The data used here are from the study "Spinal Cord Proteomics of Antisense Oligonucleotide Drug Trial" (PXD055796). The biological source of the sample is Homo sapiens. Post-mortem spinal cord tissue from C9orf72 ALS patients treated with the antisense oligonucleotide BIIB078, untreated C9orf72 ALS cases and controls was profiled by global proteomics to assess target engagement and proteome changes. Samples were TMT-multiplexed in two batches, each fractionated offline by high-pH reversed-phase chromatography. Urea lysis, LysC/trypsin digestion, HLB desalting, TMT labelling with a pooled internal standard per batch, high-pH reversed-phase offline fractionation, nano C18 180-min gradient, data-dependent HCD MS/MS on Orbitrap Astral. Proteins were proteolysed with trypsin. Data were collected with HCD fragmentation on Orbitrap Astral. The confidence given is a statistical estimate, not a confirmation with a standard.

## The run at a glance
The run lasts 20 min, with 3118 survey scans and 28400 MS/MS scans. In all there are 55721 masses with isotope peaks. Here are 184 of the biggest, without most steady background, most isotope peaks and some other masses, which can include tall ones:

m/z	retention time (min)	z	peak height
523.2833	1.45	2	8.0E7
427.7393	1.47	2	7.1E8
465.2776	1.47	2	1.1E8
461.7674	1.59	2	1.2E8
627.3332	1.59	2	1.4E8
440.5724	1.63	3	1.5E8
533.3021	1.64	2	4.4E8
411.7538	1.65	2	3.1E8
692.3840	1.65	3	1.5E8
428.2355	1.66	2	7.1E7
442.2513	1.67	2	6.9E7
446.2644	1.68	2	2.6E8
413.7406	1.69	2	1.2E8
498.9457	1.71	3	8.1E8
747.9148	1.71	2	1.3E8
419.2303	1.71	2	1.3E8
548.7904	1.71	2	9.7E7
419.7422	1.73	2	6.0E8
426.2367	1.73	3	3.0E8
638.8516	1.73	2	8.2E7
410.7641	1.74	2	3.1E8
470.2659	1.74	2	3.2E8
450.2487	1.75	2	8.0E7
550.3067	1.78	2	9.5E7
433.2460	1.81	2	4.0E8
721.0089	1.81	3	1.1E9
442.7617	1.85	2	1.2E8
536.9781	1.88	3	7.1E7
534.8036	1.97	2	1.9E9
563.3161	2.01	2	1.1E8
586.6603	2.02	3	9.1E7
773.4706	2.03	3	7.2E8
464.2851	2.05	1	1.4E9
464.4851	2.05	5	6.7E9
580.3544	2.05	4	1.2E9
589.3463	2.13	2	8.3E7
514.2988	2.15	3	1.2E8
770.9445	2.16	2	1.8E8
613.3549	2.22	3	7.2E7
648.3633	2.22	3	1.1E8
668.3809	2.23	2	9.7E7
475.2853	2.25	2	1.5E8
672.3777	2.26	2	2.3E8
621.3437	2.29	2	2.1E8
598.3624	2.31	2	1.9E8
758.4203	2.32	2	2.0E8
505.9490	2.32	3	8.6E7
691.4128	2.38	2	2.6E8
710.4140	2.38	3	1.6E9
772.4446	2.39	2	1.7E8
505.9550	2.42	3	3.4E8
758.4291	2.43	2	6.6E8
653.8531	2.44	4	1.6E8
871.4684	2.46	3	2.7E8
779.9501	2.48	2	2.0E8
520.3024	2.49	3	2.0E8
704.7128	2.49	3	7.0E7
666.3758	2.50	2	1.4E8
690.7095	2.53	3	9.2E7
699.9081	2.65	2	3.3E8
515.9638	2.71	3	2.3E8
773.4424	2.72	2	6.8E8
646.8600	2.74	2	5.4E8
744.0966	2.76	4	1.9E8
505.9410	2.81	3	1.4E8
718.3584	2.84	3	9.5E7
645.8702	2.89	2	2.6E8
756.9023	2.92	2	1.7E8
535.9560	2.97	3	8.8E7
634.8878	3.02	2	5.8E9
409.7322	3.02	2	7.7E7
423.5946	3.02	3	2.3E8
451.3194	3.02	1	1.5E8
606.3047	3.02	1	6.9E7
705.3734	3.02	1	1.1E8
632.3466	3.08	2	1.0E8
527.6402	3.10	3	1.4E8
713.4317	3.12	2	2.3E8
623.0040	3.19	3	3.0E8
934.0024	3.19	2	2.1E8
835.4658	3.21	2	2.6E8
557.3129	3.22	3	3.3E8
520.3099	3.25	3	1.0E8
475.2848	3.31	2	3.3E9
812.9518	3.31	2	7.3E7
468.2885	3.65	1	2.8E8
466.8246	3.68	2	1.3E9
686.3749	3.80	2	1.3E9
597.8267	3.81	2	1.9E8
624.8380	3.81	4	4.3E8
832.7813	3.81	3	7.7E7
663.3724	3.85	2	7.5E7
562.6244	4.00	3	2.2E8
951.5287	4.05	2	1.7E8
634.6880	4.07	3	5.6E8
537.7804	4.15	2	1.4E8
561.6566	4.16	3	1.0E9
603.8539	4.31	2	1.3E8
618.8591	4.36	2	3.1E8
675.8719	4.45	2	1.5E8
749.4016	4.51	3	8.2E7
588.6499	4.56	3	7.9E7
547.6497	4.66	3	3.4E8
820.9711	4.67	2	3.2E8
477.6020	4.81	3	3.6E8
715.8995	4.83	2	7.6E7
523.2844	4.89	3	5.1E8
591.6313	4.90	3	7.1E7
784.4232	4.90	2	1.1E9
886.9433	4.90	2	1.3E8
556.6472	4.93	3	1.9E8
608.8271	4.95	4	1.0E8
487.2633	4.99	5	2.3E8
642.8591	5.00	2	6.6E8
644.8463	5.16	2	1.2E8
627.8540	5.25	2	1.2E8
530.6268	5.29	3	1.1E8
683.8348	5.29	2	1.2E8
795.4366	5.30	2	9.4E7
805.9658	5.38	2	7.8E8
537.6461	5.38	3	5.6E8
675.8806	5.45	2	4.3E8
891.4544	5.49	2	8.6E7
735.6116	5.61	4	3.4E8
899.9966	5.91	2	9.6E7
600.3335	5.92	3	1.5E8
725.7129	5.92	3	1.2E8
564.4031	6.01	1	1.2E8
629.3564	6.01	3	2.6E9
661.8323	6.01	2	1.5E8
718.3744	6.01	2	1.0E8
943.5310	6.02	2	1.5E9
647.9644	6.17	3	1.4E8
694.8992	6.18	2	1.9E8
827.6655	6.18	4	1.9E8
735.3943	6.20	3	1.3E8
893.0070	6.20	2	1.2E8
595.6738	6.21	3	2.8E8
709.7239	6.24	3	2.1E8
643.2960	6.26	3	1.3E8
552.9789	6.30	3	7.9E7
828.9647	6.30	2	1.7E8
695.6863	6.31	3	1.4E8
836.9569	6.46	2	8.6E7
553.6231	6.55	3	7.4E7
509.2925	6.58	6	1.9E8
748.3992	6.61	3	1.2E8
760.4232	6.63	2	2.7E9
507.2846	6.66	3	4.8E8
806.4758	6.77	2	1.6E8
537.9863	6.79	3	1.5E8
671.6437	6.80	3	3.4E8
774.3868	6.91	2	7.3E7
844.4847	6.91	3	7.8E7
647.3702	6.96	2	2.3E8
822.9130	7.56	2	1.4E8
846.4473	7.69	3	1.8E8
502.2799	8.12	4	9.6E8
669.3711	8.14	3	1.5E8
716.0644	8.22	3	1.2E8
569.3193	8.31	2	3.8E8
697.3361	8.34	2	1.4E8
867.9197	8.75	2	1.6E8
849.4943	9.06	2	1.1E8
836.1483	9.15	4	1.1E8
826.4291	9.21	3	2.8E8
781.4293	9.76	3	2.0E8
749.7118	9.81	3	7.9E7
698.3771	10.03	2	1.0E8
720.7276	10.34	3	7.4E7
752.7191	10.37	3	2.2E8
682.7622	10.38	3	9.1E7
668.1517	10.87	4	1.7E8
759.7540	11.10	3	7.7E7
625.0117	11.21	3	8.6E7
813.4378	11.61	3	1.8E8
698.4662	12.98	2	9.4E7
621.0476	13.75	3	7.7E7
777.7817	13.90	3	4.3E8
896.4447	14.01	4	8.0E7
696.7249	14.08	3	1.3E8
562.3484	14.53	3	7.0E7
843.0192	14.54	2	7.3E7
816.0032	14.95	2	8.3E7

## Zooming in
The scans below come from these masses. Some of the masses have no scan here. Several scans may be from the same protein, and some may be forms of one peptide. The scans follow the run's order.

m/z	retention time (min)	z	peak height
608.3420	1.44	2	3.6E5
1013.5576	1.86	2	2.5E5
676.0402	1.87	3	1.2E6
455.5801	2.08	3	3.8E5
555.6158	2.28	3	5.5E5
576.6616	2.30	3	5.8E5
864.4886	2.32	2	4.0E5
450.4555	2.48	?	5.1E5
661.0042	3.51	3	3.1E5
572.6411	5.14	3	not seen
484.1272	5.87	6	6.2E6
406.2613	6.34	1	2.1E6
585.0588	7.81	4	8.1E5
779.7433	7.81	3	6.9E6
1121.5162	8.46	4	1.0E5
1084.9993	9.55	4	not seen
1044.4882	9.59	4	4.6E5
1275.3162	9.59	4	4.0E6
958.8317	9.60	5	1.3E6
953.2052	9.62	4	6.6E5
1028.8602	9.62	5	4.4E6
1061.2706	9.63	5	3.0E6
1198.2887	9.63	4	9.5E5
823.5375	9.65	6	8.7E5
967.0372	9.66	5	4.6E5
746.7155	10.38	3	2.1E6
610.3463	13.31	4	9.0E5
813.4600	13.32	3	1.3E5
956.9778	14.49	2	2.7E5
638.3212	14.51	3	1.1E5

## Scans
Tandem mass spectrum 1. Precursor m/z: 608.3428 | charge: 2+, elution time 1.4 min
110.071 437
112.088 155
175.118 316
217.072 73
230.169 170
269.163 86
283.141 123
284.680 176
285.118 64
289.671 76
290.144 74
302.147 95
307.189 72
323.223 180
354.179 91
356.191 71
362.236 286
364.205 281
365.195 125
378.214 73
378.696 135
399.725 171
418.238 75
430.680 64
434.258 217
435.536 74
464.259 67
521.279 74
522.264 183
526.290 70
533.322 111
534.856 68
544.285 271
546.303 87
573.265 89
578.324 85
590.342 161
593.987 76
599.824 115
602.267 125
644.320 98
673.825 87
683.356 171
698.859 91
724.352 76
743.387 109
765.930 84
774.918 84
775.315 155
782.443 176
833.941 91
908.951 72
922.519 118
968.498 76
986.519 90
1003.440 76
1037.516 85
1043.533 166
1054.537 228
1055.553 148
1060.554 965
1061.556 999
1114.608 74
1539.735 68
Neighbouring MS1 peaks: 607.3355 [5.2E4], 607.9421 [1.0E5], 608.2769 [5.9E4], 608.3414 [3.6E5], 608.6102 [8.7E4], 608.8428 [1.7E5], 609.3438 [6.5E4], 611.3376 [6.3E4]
Interpreted peaks:
175.118 y(1)
418.238 y(4)
546.303 y(6)
683.356 y(7)
434.258 b(1)
533.322 b(2)
364.205 b(4)++
399.725 b(5)++
521.279 b(8)++
302.147 y(3)-NH3
599.824 p-NH3++
365.195 int VHGA
110.071 immonium H
112.088 immonium R-NH3
Assignment: (tmtpro)-EVHGAVGSR 98%

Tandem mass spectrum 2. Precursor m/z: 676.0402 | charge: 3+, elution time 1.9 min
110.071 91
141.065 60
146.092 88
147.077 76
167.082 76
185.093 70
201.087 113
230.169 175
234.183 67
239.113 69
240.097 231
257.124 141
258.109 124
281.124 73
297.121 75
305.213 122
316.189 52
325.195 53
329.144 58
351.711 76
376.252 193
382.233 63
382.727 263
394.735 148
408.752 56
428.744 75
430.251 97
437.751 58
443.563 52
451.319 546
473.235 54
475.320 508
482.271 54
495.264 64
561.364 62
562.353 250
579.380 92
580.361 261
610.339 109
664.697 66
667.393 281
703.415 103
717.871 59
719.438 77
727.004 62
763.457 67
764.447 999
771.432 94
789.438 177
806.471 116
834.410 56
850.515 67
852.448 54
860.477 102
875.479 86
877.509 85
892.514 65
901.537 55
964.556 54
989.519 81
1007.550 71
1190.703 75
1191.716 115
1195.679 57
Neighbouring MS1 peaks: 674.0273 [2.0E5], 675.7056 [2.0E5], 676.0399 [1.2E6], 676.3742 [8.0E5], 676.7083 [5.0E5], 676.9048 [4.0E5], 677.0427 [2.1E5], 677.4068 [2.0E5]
Interpreted peaks:
451.319 y(1)
580.361 y(2)
667.393 y(3)
764.447 y(4)
382.727 y(4)++
892.514 y(5)
376.252 b(1)
475.320 b(2)
562.353 b(3)
719.438 b(4)
806.471 b(5)
877.509 b(6)
325.195 y(3)-H2O++
875.479 y(5)-NH3
437.751 y(5)-H2O++
351.711 b(4)-NH3++
789.438 b(5)-NH3
394.735 b(5)-H2O++
860.477 b(6)-NH3
430.251 b(6)-H2O++
989.519 b(7)-NH3
495.264 b(7)-NH3++
167.082 int PS-H2O
185.093 int PS
201.087 int AE
240.097 int EQ-H2O
257.124 int QQ
258.109 int EQ
329.144 int AEQ
305.213 whole tag
Assignment: (tmtpro)-AVSR(cit)SAEQQPSEK(tmtpro) 90%

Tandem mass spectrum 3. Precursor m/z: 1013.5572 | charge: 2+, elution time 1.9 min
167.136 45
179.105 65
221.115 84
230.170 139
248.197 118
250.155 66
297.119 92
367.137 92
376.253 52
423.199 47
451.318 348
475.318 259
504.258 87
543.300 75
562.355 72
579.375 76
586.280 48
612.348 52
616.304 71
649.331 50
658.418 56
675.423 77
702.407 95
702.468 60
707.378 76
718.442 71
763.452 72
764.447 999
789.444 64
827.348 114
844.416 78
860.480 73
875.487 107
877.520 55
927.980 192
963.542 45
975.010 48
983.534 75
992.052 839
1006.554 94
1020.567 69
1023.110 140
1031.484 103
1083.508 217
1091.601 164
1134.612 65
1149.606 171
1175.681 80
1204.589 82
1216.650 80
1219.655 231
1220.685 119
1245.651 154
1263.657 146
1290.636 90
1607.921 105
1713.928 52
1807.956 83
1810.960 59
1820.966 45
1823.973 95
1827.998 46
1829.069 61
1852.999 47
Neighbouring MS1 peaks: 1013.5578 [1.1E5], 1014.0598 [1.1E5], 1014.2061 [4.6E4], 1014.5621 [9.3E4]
Same neutral mass as scan 2, in a different charge state and at about the same time. Shared peaks include that scan's b(1), b(2), b(3), b(6), y(1) and y(4).
Interpreted peaks:
451.318 y(1)
764.447 y(4)
1020.567 y(6)
1149.606 y(7)
376.253 b(1)
475.318 b(2)
562.355 b(3)
877.520 b(6)
1006.554 b(7)
1134.612 b(8)
875.487 y(5)-NH3
1290.636 y(9)-NH3
702.407 b(4)-NH3
789.444 b(5)-NH3
860.480 b(6)-NH3
1245.651 b(9)-NH3
Assignment: (tmtpro)-AVSR(cit)SAEQQPSEK(tmtpro) 85%

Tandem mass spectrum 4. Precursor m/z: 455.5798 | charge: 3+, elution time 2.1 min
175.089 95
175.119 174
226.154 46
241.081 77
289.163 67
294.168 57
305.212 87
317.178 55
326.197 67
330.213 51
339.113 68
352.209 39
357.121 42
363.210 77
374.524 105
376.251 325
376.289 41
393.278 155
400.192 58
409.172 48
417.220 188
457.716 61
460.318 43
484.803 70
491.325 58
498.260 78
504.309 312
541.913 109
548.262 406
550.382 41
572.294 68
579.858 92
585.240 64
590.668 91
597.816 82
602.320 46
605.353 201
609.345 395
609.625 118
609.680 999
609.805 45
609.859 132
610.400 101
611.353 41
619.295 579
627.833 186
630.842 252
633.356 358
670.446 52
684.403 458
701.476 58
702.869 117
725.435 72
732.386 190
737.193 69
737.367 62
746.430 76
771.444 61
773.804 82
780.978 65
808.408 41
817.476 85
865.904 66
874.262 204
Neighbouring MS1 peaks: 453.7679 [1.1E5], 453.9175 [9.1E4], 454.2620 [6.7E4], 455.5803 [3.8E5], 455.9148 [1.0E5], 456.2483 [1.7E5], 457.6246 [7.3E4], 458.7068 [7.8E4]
Interpreted peaks:
175.119 y(1)
289.163 y(2)
417.220 y(3)
548.262 y(4)
619.295 y(5)
732.386 y(6)
376.251 b(1)
504.309 b(2)
633.356 b(3)
746.430 b(4)
817.476 b(5)
400.192 y(3)-NH3
605.353 a(3)
305.212 whole tag
Assignment: (tmtpro)-AQEIAMQNR 99%

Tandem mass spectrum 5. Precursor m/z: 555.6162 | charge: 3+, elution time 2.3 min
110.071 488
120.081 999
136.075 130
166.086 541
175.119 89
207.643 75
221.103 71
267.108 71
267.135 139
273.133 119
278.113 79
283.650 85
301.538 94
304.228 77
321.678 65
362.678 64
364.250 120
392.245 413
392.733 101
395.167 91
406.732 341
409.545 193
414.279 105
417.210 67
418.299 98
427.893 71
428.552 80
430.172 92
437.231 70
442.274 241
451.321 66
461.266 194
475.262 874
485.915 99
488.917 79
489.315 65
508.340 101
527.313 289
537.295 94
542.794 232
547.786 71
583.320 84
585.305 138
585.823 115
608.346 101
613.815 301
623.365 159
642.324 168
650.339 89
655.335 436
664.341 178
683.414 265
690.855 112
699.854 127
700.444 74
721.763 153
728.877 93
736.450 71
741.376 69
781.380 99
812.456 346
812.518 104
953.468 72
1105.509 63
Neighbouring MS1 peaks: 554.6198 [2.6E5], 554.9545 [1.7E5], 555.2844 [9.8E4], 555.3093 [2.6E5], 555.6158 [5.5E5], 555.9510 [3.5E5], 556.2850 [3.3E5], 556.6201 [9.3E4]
Interpreted peaks:
166.086 y(1)
267.135 y(2)
442.274 b(1)
683.414 b(3)
812.456 b(4)
406.732 b(4)++
475.262 b(5)++
585.305 b(7)++
613.815 b(8)++
664.341 b(9)++
699.854 b(10)++
547.786 b(6)-H2O++
655.335 b(9)-H2O++
690.855 b(10)-H2O++
741.376 b(11)-H2O++
414.279 a(1)
267.108 int EH
278.113 int YGG
395.167 int QEH
430.172 int EHY
110.071 immonium H
120.081 immonium F
136.075 immonium Y
Assignment: (tmtpro)-HIQEHYGGTATF 99%

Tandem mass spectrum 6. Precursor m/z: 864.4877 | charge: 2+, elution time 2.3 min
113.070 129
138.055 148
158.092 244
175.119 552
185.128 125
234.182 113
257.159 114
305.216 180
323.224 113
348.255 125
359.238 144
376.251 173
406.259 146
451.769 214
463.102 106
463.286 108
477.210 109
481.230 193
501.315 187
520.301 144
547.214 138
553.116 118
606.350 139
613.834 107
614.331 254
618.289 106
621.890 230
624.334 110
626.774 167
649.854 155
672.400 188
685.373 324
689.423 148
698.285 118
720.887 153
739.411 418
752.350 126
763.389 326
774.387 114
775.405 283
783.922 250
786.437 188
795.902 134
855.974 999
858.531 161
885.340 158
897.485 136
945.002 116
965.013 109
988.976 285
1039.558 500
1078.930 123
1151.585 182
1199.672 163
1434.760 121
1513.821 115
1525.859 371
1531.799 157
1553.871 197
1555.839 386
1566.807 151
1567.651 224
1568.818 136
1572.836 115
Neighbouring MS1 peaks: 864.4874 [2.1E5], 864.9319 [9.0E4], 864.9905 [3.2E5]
Interpreted peaks:
175.119 y(1)
359.238 y(3)
501.315 y(5)
1039.558 y(11)
689.423 b(3)
614.331 b(9)++
649.854 b(10)++
685.373 b(11)++
720.887 b(12)++
1553.871 b(13)
158.092 y(1)-NH3
1151.585 y(12)-NH3
672.400 b(3)-NH3
1525.859 a(13)
855.974 p-NH3++
305.216 whole tag
Assignment: (tmtpro)-RVEPGSPAEAAALR 90%

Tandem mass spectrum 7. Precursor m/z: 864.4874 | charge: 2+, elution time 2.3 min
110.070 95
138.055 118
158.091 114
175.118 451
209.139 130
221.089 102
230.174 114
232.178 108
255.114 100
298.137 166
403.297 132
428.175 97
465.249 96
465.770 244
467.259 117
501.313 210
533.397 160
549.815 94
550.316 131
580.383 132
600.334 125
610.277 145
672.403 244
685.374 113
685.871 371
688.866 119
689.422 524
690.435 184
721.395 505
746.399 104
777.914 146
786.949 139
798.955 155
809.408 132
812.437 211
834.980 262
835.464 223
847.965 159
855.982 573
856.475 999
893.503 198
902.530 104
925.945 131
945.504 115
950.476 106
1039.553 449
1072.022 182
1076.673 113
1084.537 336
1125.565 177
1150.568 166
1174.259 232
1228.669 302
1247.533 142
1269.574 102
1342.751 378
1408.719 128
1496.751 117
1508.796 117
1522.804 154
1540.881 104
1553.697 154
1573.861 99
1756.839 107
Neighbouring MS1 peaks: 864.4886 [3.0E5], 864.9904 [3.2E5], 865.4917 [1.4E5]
Same precursor as scan 6 and at about the same time. Shared peaks include that scan's b(3), b(11)++, y(1), y(5) and y(11).
Interpreted peaks:
175.118 y(1)
501.313 y(5)
1039.553 y(11)
689.422 b(3)
549.815 b(8)++
685.374 b(11)++
158.091 y(1)-NH3
1150.568 y(12)-H2O
672.403 b(3)-NH3
855.982 p-NH3++
298.137 int PAE
Assignment: (tmtpro)-RVEPGSPAEAAALR 90%

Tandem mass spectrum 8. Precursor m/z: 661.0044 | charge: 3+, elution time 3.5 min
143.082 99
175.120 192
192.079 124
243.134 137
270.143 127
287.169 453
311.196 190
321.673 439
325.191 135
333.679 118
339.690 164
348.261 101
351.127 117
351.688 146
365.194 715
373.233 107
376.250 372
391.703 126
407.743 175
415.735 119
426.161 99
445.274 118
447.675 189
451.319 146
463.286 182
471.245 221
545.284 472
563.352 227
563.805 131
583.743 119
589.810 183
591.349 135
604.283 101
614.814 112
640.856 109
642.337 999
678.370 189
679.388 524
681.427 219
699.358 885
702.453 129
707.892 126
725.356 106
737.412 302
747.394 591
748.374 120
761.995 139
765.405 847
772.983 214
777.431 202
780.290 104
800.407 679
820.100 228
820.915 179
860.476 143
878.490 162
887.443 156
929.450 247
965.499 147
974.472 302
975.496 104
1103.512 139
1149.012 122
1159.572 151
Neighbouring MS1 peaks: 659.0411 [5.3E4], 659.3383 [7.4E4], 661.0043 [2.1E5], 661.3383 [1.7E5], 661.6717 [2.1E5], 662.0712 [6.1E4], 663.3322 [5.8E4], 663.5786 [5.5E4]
Interpreted peaks:
175.120 y(1)
545.284 y(4)
642.337 y(5)
321.673 y(5)++
699.358 y(6)
800.407 y(7)
887.443 y(8)
974.472 y(9)
1103.512 y(10)
376.250 b(1)
463.286 b(2)
678.370 b(4)
765.405 b(5)
878.490 b(6)
391.703 y(7)-H2O++
445.274 b(2)-H2O
747.394 b(5)-H2O
748.374 b(5)-NH3
860.476 b(6)-H2O
348.261 a(1)
563.352 a(3)
737.412 a(5)
243.134 int LE
Assignment: (tmtpro)-ASQSSLESSTGPPC(cam)IR 99%

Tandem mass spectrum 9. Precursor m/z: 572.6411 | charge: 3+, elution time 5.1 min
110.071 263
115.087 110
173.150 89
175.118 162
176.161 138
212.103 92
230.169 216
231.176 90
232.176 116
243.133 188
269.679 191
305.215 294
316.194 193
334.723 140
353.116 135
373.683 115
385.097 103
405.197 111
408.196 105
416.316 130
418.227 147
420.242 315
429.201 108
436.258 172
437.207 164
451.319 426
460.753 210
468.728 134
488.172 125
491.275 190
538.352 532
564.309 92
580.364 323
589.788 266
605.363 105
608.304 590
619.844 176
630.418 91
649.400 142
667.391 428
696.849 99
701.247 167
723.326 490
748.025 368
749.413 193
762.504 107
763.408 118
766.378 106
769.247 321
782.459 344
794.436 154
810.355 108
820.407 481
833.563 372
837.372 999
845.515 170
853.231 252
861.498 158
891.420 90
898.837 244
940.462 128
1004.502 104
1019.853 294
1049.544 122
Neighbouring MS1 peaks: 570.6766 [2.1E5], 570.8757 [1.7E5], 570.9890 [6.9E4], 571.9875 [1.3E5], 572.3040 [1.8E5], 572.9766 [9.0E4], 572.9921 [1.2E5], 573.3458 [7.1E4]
Interpreted peaks:
451.319 y(1)
538.352 y(2)
269.679 y(2)++
667.391 y(3)
436.258 b(1)
608.304 b(3)
723.326 b(4)
837.372 b(5)
305.215 whole tag
Assignment: (tmtpro)-MGDN(deam)NVIESK(tmtpro) 95%

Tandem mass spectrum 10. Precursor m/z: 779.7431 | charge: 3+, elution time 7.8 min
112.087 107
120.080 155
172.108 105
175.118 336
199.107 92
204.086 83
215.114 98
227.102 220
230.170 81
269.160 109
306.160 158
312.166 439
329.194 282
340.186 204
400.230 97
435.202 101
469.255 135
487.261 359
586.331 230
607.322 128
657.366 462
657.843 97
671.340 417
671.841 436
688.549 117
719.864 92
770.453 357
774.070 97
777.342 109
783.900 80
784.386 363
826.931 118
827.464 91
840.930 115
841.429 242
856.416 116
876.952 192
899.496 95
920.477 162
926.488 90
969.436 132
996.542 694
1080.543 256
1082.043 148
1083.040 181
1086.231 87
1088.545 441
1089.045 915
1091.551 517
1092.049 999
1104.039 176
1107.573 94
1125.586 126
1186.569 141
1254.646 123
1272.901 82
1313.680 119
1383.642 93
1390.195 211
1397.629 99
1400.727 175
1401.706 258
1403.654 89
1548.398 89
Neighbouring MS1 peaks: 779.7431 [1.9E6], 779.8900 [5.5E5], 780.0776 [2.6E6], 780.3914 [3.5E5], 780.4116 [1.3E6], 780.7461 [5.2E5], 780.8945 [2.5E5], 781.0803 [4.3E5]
Interpreted peaks:
175.118 y(1)
329.194 y(3)
400.230 y(4)
487.261 y(5)
586.331 y(6)
657.366 y(7)
770.453 y(8)
899.496 y(9)
996.542 y(10)
1125.586 y(11)
1400.727 y(14)
469.255 b(5)++
671.340 b(9)++
719.864 b(10)++
784.386 b(11)++
840.930 b(12)++
1082.043 b(18)++
215.114 y(2)-NH3
312.166 y(3)-NH3
1107.573 y(11)-H2O
920.477 b(5)-NH3
774.070 p-NH3+++
199.107 int EP-CO
227.102 int EP
340.186 int PEL
112.087 immonium R-NH3
120.080 immonium F
671.841 b(9)++ iso1
Assignment: (tmtpro)-AFREEFGAEPELAVSAPGR 99%

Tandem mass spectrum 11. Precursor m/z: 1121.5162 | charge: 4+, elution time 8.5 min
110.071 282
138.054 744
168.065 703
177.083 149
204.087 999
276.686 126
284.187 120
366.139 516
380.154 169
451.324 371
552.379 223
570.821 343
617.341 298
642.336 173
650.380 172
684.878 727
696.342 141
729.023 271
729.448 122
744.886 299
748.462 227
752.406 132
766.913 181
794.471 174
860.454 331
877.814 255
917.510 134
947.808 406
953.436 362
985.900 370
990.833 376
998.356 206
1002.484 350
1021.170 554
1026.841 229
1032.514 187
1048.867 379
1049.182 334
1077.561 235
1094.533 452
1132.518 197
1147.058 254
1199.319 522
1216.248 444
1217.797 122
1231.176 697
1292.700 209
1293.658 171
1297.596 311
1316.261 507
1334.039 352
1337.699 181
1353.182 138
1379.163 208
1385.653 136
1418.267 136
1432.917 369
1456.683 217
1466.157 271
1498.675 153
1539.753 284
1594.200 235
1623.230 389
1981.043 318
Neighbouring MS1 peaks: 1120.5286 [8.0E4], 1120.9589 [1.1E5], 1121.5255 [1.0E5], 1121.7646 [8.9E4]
Interpreted peaks: nothing assigned
Assignment: unassigned

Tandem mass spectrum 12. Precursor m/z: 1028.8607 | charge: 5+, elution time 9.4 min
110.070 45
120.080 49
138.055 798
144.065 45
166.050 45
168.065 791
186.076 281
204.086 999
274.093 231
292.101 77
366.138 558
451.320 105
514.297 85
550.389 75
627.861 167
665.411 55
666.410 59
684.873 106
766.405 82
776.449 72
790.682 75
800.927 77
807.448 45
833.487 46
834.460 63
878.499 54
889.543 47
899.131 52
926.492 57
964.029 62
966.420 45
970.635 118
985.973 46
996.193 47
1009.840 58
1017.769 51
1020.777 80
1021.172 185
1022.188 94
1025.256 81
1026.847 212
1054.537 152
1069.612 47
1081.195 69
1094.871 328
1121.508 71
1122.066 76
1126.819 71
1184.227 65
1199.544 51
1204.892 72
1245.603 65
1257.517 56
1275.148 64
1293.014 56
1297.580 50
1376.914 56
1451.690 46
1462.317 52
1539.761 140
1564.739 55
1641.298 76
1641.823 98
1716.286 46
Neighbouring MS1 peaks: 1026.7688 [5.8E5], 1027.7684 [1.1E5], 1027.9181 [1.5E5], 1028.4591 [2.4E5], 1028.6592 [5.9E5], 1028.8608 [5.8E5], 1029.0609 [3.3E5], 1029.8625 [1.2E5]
Interpreted peaks:
451.320 y(1)
550.389 y(2)
665.411 y(3)
926.492 y(5)
776.449 b(5)
889.543 b(6)
684.873 b(10)++
766.405 b(11)++
807.448 y(4)-H2O
800.927 b(12)-H2O++
138.055 HexNAc fragment
144.065 HexNAc fragment
168.065 HexNAc-2H2O
186.076 HexNAc-H2O
204.086 HexNAc
274.093 NeuAc-H2O
292.101 NeuAc
366.138 HexHexNAc
1026.847 Y0+++
1539.761 Y0++
1641.298 Y1++
110.070 immonium H
120.080 immonium F
666.410 y(3) iso1
Assignment: (tmtpro)-DGSIVIHNLDYSDN(HexNAc4Hex5Fuc1NeuAc1)GTFTC(cam)DVK(tmtpro) with an M+2 precursor 90%

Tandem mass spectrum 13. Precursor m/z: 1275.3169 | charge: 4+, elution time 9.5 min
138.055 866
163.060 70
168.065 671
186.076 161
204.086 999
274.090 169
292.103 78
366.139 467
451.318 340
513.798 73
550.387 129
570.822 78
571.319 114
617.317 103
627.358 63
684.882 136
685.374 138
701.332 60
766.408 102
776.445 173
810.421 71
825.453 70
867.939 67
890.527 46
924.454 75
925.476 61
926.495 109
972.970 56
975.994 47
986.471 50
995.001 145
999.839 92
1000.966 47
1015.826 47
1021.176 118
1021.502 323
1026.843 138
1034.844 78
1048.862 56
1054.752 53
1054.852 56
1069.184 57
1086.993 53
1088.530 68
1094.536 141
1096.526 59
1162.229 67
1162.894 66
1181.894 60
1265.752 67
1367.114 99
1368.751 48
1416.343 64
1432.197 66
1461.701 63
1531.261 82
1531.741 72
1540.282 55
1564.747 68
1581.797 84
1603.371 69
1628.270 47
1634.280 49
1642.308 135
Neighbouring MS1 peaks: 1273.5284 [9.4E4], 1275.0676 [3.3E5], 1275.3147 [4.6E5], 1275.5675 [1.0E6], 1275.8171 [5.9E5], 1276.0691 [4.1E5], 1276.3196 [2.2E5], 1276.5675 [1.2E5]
Interpreted peaks:
451.318 y(1)
550.387 y(2)
825.453 y(4)
926.495 y(5)
776.445 b(5)
513.798 b(7)++
570.822 b(8)++
627.358 b(9)++
1368.751 b(10)
684.882 b(10)++
766.408 b(11)++
924.454 b(14)++
1086.993 y(16)-NH3++
138.055 HexNAc fragment
168.065 HexNAc-2H2O
186.076 HexNAc-H2O
204.086 HexNAc
366.139 HexHexNAc
1026.843 Y0+++
1094.536 Y1+++
1162.229 Y2+++
Assignment: (tmtpro)-DGSIVIHNLDYSDNGTFTC(cam)DVK(tmtpro) plus an N-glycan near 2020 Da; its composition is open 90%

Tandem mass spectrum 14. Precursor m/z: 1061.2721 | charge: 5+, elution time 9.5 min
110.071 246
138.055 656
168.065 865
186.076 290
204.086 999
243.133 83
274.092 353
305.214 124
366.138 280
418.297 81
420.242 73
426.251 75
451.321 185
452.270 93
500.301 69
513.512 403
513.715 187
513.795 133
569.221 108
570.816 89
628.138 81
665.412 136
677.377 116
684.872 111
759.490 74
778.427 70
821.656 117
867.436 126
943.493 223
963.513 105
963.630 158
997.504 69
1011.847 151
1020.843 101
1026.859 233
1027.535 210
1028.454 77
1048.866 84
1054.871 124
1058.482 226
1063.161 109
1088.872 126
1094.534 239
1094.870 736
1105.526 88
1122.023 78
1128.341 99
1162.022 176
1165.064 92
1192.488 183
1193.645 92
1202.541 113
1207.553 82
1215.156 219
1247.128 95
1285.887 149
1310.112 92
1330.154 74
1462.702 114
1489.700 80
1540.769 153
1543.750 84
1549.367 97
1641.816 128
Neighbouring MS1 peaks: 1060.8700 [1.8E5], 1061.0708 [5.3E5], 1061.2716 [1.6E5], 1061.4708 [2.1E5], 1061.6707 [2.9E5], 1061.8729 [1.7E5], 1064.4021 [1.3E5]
Interpreted peaks:
451.321 y(1)
665.412 y(3)
1330.154 y(21)++
420.242 b(1)
677.377 b(4)
513.795 b(7)++
570.816 b(8)++
684.872 b(10)++
867.436 b(13)++
1207.553 b(19)++
138.055 HexNAc fragment
168.065 HexNAc-2H2O
186.076 HexNAc-H2O
204.086 HexNAc
274.092 NeuAc-H2O
366.138 HexHexNAc
1026.859 Y0+++
1094.534 Y1+++
110.071 immonium H
305.214 whole tag
1094.870 Y1+++ iso1
Assignment: (tmtpro)-DGSIVIHNLDYSDN(HexNAc4Hex6Fuc1NeuAc1)GTFTC(cam)DVK(tmtpro) with an M+2 precursor 90%

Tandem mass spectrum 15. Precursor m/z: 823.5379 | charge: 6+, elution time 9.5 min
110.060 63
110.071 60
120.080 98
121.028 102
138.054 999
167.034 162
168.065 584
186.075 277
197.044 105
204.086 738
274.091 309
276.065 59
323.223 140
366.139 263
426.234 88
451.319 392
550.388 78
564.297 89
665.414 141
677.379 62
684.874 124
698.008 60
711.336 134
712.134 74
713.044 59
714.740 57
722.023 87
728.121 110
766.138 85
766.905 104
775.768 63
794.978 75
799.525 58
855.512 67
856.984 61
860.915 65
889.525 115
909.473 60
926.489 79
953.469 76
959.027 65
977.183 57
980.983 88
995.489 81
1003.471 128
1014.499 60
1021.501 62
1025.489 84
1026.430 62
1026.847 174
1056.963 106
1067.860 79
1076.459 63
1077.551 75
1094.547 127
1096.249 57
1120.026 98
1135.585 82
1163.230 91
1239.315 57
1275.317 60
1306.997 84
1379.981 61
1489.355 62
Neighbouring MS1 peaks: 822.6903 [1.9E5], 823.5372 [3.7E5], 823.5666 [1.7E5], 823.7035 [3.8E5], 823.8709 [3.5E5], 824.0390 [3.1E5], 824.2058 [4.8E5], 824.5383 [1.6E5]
Interpreted peaks:
451.319 y(1)
550.388 y(2)
665.414 y(3)
926.489 y(5)
564.297 b(3)
677.379 b(4)
889.525 b(6)
684.874 b(10)++
909.473 y(5)-NH3
138.054 HexNAc fragment
168.065 HexNAc-2H2O
186.075 HexNAc-H2O
204.086 HexNAc
274.091 NeuAc-H2O
366.139 HexHexNAc
794.978 Y5^5
1026.847 Y0+++
1094.547 Y1+++
276.065 int C(cam)D
110.071 immonium H
120.080 immonium F
Assignment: (tmtpro)-DGSIVIHNLDYSDN(HexNAc3Hex5Fuc1NeuAc1)GTFTC(cam)DVK(tmtpro) with an M+1 precursor 90%

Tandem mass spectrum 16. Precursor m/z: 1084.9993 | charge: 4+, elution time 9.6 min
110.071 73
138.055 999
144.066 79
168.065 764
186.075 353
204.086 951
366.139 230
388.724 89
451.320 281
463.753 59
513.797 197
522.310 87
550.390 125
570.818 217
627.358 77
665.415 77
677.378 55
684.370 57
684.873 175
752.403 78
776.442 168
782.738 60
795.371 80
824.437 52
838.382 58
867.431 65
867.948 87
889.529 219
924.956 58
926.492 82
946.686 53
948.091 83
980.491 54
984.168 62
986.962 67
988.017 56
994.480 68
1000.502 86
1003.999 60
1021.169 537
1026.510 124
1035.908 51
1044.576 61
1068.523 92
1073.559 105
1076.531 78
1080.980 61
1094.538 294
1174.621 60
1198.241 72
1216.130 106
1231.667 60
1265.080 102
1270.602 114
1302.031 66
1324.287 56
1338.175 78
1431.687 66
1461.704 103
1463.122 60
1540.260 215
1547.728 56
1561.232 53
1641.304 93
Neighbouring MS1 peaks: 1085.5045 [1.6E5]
Interpreted peaks:
451.320 y(1)
550.390 y(2)
665.415 y(3)
926.492 y(5)
463.753 y(5)++
1073.559 y(6)
1174.621 y(7)
1547.728 y(11)
677.378 b(4)
776.442 b(5)
889.529 b(6)
513.797 b(7)++
570.818 b(8)++
627.358 b(9)++
684.873 b(10)++
867.431 b(13)++
1265.080 b(20)++
994.480 b(16)-H2O++
1068.523 b(17)-NH3++
138.055 HexNAc fragment
144.066 HexNAc fragment
168.065 HexNAc-2H2O
186.075 HexNAc-H2O
204.086 HexNAc
366.139 HexHexNAc
1094.538 Y1+++
1324.287 Y5+++
1641.304 Y1++
110.071 immonium H
Assignment: (tmtpro)-DGSIVIHNLDYSDN(HexNAc3Hex4)GTFTC(cam)DVK(tmtpro) with an M+1 precursor 90%

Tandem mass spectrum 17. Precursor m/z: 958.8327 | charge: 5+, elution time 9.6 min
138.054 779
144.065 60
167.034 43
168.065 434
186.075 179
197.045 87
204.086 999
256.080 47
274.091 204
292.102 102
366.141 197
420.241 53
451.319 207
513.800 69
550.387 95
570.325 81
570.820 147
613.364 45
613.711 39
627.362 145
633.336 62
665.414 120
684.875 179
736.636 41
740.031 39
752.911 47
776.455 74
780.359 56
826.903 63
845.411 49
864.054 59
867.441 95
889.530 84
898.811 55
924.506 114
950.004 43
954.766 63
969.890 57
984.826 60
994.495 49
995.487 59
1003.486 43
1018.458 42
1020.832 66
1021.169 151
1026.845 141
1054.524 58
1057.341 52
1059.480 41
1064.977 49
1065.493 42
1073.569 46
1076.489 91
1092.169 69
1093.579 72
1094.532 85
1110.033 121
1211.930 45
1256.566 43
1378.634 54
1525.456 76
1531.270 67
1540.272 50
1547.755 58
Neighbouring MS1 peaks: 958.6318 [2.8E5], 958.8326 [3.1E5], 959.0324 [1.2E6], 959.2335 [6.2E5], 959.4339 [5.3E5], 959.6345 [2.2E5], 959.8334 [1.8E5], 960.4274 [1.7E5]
Interpreted peaks:
451.319 y(1)
550.387 y(2)
665.414 y(3)
1073.569 y(6)
420.241 b(1)
776.455 b(5)
889.530 b(6)
513.800 b(7)++
570.820 b(8)++
627.362 b(9)++
684.875 b(10)++
867.441 b(13)++
1003.486 b(16)++
1018.458 y(15)-NH3++
994.495 b(16)-H2O++
1256.566 b(20)-NH3++
138.054 HexNAc fragment
144.065 HexNAc fragment
168.065 HexNAc-2H2O
186.075 HexNAc-H2O
204.086 HexNAc
274.091 NeuAc-H2O
292.102 NeuAc
366.141 HexHexNAc
1026.845 Y0+++
1094.532 Y1+++
Assignment: (tmtpro)-DGSIVIHNLDYSDN(HexNAc3Hex5NeuAc1)GTFTC(cam)DVK(tmtpro) with an M+1 precursor 90%

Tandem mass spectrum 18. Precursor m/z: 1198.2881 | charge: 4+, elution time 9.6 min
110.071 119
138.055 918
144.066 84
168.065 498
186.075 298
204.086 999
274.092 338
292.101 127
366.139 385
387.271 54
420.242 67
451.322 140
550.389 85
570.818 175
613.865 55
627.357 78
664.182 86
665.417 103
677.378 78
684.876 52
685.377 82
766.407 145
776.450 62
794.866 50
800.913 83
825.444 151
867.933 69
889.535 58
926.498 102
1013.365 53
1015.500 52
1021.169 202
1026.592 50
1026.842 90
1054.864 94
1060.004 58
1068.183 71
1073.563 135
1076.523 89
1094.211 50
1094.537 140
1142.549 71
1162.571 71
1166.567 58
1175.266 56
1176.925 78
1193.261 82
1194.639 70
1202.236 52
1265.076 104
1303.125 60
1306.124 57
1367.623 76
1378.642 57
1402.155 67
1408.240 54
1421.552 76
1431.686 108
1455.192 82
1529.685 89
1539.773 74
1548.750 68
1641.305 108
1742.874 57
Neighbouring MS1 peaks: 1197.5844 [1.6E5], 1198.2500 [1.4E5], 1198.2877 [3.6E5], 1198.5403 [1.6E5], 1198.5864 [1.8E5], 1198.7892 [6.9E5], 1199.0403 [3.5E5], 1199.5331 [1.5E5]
Interpreted peaks:
451.322 y(1)
550.389 y(2)
665.417 y(3)
825.444 y(4)
926.498 y(5)
1073.563 y(6)
420.242 b(1)
677.378 b(4)
776.450 b(5)
889.535 b(6)
1026.592 b(7)
570.818 b(8)++
627.357 b(9)++
684.876 b(10)++
766.407 b(11)++
1265.076 b(20)++
800.913 b(12)-H2O++
138.055 HexNAc fragment
144.066 HexNAc fragment
168.065 HexNAc-2H2O
186.075 HexNAc-H2O
204.086 HexNAc
274.092 NeuAc-H2O
292.101 NeuAc
366.139 HexHexNAc
1026.842 Y0+++
1094.537 Y1+++
1539.773 Y0++
1641.305 Y1++
1742.874 Y2++
110.071 immonium H
685.377 b(10)++ iso1
Assignment: (tmtpro)-DGSIVIHNLDYSDN(HexNAc3Hex5NeuAc1)GTFTC(cam)DVK(tmtpro) with an M+1 precursor 90%

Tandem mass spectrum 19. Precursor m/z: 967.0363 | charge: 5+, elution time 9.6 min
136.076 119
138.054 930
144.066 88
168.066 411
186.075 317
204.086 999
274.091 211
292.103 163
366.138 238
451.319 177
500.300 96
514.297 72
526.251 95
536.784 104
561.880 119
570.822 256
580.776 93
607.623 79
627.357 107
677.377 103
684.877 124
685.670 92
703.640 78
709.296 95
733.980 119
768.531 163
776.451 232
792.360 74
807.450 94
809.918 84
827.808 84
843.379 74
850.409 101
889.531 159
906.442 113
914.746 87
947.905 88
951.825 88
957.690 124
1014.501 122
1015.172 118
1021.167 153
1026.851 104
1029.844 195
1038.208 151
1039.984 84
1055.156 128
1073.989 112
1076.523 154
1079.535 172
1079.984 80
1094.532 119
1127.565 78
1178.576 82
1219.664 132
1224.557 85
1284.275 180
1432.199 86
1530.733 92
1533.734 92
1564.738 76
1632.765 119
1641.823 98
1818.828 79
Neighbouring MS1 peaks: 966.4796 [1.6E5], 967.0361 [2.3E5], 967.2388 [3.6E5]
Interpreted peaks:
451.319 y(1)
677.377 b(4)
776.451 b(5)
889.531 b(6)
570.822 b(8)++
627.357 b(9)++
684.877 b(10)++
809.918 b(12)++
1127.565 b(18)++
807.450 y(4)-H2O
1530.733 y(11)-NH3
138.054 HexNAc fragment
144.066 HexNAc fragment
168.066 HexNAc-2H2O
186.075 HexNAc-H2O
204.086 HexNAc
274.091 NeuAc-H2O
292.103 NeuAc
366.138 HexHexNAc
1026.851 Y0+++
1094.532 Y1+++
136.076 immonium Y
Assignment: (tmtpro)-DGSIVIHNLDYSDN(HexNAc4Hex4NeuAc1)GTFTC(cam)DVK(tmtpro) with an M+1 precursor 90%

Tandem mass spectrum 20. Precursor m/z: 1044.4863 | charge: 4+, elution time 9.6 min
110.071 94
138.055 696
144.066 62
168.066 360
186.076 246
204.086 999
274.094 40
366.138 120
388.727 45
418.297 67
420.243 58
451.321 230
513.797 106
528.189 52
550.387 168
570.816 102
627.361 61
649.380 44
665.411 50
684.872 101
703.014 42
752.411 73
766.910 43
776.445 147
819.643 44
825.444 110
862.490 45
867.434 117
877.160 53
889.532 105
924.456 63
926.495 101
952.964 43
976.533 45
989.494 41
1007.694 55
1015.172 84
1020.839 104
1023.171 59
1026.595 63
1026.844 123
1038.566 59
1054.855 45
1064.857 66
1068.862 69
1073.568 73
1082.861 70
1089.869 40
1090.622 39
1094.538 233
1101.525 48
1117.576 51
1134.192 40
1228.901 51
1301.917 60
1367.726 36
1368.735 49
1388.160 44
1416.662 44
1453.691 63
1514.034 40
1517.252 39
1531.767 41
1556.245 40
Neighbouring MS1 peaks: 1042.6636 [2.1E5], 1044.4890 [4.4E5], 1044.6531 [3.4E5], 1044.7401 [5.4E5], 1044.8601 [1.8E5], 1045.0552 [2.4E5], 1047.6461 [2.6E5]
Interpreted peaks:
451.321 y(1)
550.387 y(2)
665.411 y(3)
825.444 y(4)
926.495 y(5)
1073.568 y(6)
420.243 b(1)
776.445 b(5)
889.532 b(6)
1026.595 b(7)
513.797 b(7)++
570.816 b(8)++
627.361 b(9)++
1368.735 b(10)
684.872 b(10)++
867.434 b(13)++
924.456 b(14)++
952.964 b(15)++
138.055 HexNAc fragment
144.066 HexNAc fragment
168.066 HexNAc-2H2O
186.076 HexNAc-H2O
204.086 HexNAc
366.138 HexHexNAc
528.189 Hex2HexNAc
1026.844 Y0+++
1094.538 Y1+++
110.071 immonium H
Assignment: (tmtpro)-DGSIVIHNLDYSDN(HexNAc3Hex3)GTFTC(cam)DVK(tmtpro) with an M+1 precursor 90%

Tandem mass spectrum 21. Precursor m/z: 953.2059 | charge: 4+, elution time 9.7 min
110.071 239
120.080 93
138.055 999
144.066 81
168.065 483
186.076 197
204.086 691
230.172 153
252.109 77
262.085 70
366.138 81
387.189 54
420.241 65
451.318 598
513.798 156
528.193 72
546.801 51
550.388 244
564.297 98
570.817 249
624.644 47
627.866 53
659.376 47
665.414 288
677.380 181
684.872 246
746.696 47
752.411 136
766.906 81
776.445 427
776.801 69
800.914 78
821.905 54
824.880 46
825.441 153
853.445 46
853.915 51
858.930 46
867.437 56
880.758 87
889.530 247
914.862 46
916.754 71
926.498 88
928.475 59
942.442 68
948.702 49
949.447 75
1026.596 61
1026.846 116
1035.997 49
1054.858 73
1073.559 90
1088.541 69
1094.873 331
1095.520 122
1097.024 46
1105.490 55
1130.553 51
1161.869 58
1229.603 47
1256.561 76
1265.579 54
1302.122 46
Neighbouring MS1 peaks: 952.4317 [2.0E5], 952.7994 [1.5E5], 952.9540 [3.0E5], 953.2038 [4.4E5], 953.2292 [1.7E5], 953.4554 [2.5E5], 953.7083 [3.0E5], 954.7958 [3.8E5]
Interpreted peaks: nothing assigned
Assignment: no reliable match

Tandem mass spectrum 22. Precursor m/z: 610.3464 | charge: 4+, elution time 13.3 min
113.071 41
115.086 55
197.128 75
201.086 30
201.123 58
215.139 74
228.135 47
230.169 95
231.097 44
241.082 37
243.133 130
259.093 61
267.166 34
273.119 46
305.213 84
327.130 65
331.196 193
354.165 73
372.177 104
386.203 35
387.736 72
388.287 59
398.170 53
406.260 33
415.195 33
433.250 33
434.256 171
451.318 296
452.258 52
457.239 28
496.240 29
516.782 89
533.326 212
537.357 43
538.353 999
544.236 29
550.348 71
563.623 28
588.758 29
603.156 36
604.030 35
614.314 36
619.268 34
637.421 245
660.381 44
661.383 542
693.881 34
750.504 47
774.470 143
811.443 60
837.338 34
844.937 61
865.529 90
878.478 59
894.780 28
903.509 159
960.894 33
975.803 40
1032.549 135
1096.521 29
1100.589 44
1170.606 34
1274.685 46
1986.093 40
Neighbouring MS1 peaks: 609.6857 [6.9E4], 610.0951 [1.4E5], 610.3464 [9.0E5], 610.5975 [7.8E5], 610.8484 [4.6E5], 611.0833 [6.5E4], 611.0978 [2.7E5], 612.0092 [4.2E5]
Interpreted peaks:
451.318 y(1)
538.353 y(2)
637.421 y(3)
750.504 y(4)
865.529 y(5)
434.256 b(1)
533.326 b(2)
661.383 b(3)
774.470 b(4)
903.509 b(5)
1032.549 b(6)
1274.685 b(8)
1986.093 y(15)-H2O
406.260 a(1)
201.086 int EA
215.139 int LE-CO
228.135 int VQ
231.097 int EE-CO
241.082 int EE-H2O
243.133 int LE
259.093 int EE
354.165 int LEE-H2O
372.177 int LEE
305.213 whole tag
Assignment: (tmtpro)-EVQLEELEAARDLVSK(tmtpro) with an M+1 precursor 90%

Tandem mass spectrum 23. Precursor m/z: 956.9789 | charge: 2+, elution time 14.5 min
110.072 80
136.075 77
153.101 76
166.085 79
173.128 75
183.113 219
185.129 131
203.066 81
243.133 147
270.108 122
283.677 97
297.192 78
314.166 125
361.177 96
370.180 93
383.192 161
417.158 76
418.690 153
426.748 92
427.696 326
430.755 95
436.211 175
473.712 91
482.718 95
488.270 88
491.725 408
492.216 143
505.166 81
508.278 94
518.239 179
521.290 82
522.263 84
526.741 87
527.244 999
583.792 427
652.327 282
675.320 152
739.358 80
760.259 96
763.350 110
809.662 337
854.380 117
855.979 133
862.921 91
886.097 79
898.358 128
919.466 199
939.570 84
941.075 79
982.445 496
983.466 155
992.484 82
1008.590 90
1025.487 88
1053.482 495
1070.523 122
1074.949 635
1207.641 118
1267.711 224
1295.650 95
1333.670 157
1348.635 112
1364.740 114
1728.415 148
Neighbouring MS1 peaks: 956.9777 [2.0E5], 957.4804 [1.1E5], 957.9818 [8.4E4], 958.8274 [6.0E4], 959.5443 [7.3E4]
Interpreted peaks:
521.290 b(2)
652.327 b(3)
739.358 b(4)
854.380 b(5)
982.445 b(6)
1053.482 b(7)
1348.635 b(10)-H2O
1025.487 a(7)
Assignment: (tmtpro)-DTMSDQALEALSASLG 85%

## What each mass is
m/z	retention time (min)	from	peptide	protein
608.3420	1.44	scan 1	(tmtpro)-EVHGAVGSR	MPZ
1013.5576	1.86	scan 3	(tmtpro)-AVSR(cit)SAEQQPSEK(tmtpro)	CAST
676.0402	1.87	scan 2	(tmtpro)-AVSR(cit)SAEQQPSEK(tmtpro)	CAST
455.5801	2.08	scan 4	(tmtpro)-AQEIAMQNR	MCCC2
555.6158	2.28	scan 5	(tmtpro)-HIQEHYGGTATF	GALK1
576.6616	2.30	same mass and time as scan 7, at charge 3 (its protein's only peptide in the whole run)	(tmtpro)-RVEPGSPAEAAALR	NHERF2 (rests on one peptide)
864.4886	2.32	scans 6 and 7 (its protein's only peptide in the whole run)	(tmtpro)-RVEPGSPAEAAALR	NHERF2 (rests on one peptide)
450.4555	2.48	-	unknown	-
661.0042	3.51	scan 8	(tmtpro)-ASQSSLESSTGPPC(cam)IR	RIMS1
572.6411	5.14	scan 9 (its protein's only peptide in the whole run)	(tmtpro)-MGDN(deam)NVIESK(tmtpro)	DCTN6 (rests on one peptide)
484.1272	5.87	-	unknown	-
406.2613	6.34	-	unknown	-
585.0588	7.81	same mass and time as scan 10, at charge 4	(tmtpro)-AFREEFGAEPELAVSAPGR	GALK1
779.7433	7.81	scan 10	(tmtpro)-AFREEFGAEPELAVSAPGR	GALK1
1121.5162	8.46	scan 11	unknown	-
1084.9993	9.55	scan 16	(tmtpro)-DGSIVIHNLDYSDN(HexNAc3Hex4)GTFTC(cam)DVK(tmtpro) with an M+1 precursor	MPZ
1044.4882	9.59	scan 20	(tmtpro)-DGSIVIHNLDYSDN(HexNAc3Hex3)GTFTC(cam)DVK(tmtpro) with an M+1 precursor	MPZ
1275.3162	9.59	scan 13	(tmtpro)-DGSIVIHNLDYSDNGTFTC(cam)DVK(tmtpro) carrying about 2020 Da of N-glycan of unsettled composition	MPZ
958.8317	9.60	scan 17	(tmtpro)-DGSIVIHNLDYSDN(HexNAc3Hex5NeuAc1)GTFTC(cam)DVK(tmtpro) with an M+1 precursor	MPZ
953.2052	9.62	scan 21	unknown	-
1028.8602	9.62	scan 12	(tmtpro)-DGSIVIHNLDYSDN(HexNAc4Hex5Fuc1NeuAc1)GTFTC(cam)DVK(tmtpro) with an M+2 precursor	MPZ
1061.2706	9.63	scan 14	(tmtpro)-DGSIVIHNLDYSDN(HexNAc4Hex6Fuc1NeuAc1)GTFTC(cam)DVK(tmtpro) with an M+2 precursor	MPZ
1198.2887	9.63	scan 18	(tmtpro)-DGSIVIHNLDYSDN(HexNAc3Hex5NeuAc1)GTFTC(cam)DVK(tmtpro) with an M+1 precursor	MPZ
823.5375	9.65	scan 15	(tmtpro)-DGSIVIHNLDYSDN(HexNAc3Hex5Fuc1NeuAc1)GTFTC(cam)DVK(tmtpro) with an M+1 precursor	MPZ
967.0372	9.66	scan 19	(tmtpro)-DGSIVIHNLDYSDN(HexNAc4Hex4NeuAc1)GTFTC(cam)DVK(tmtpro) with an M+1 precursor	MPZ
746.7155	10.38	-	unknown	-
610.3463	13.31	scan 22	(tmtpro)-EVQLEELEAARDLVSK(tmtpro) with an M+1 precursor	GALK1
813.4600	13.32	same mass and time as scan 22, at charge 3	(tmtpro)-EVQLEELEAARDLVSK(tmtpro) with an M+1 precursor	GALK1
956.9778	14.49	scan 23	(tmtpro)-DTMSDQALEALSASLG	CAST
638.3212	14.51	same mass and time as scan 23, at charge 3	(tmtpro)-DTMSDQALEALSASLG	CAST

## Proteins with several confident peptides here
- Scans 1, 12, 13, 14, 15, 16, 17, 18, 19 and 20: 2 peptides of Myelin protein P0 (MPZ, P25189). These scans cover residues 37-45 and 109-130 of its 248 residues.
- Scans 2, 3 and 23: 2 peptides of Calpastatin (CAST, P20810). These scans cover residues 83-95 and 284-299 of its 708 residues.
- Scans 5, 10 and 22: 3 peptides of Galactokinase (GALK1, P51570). These scans cover residues 19-37, 257-272 and 367-378 of its 392 residues.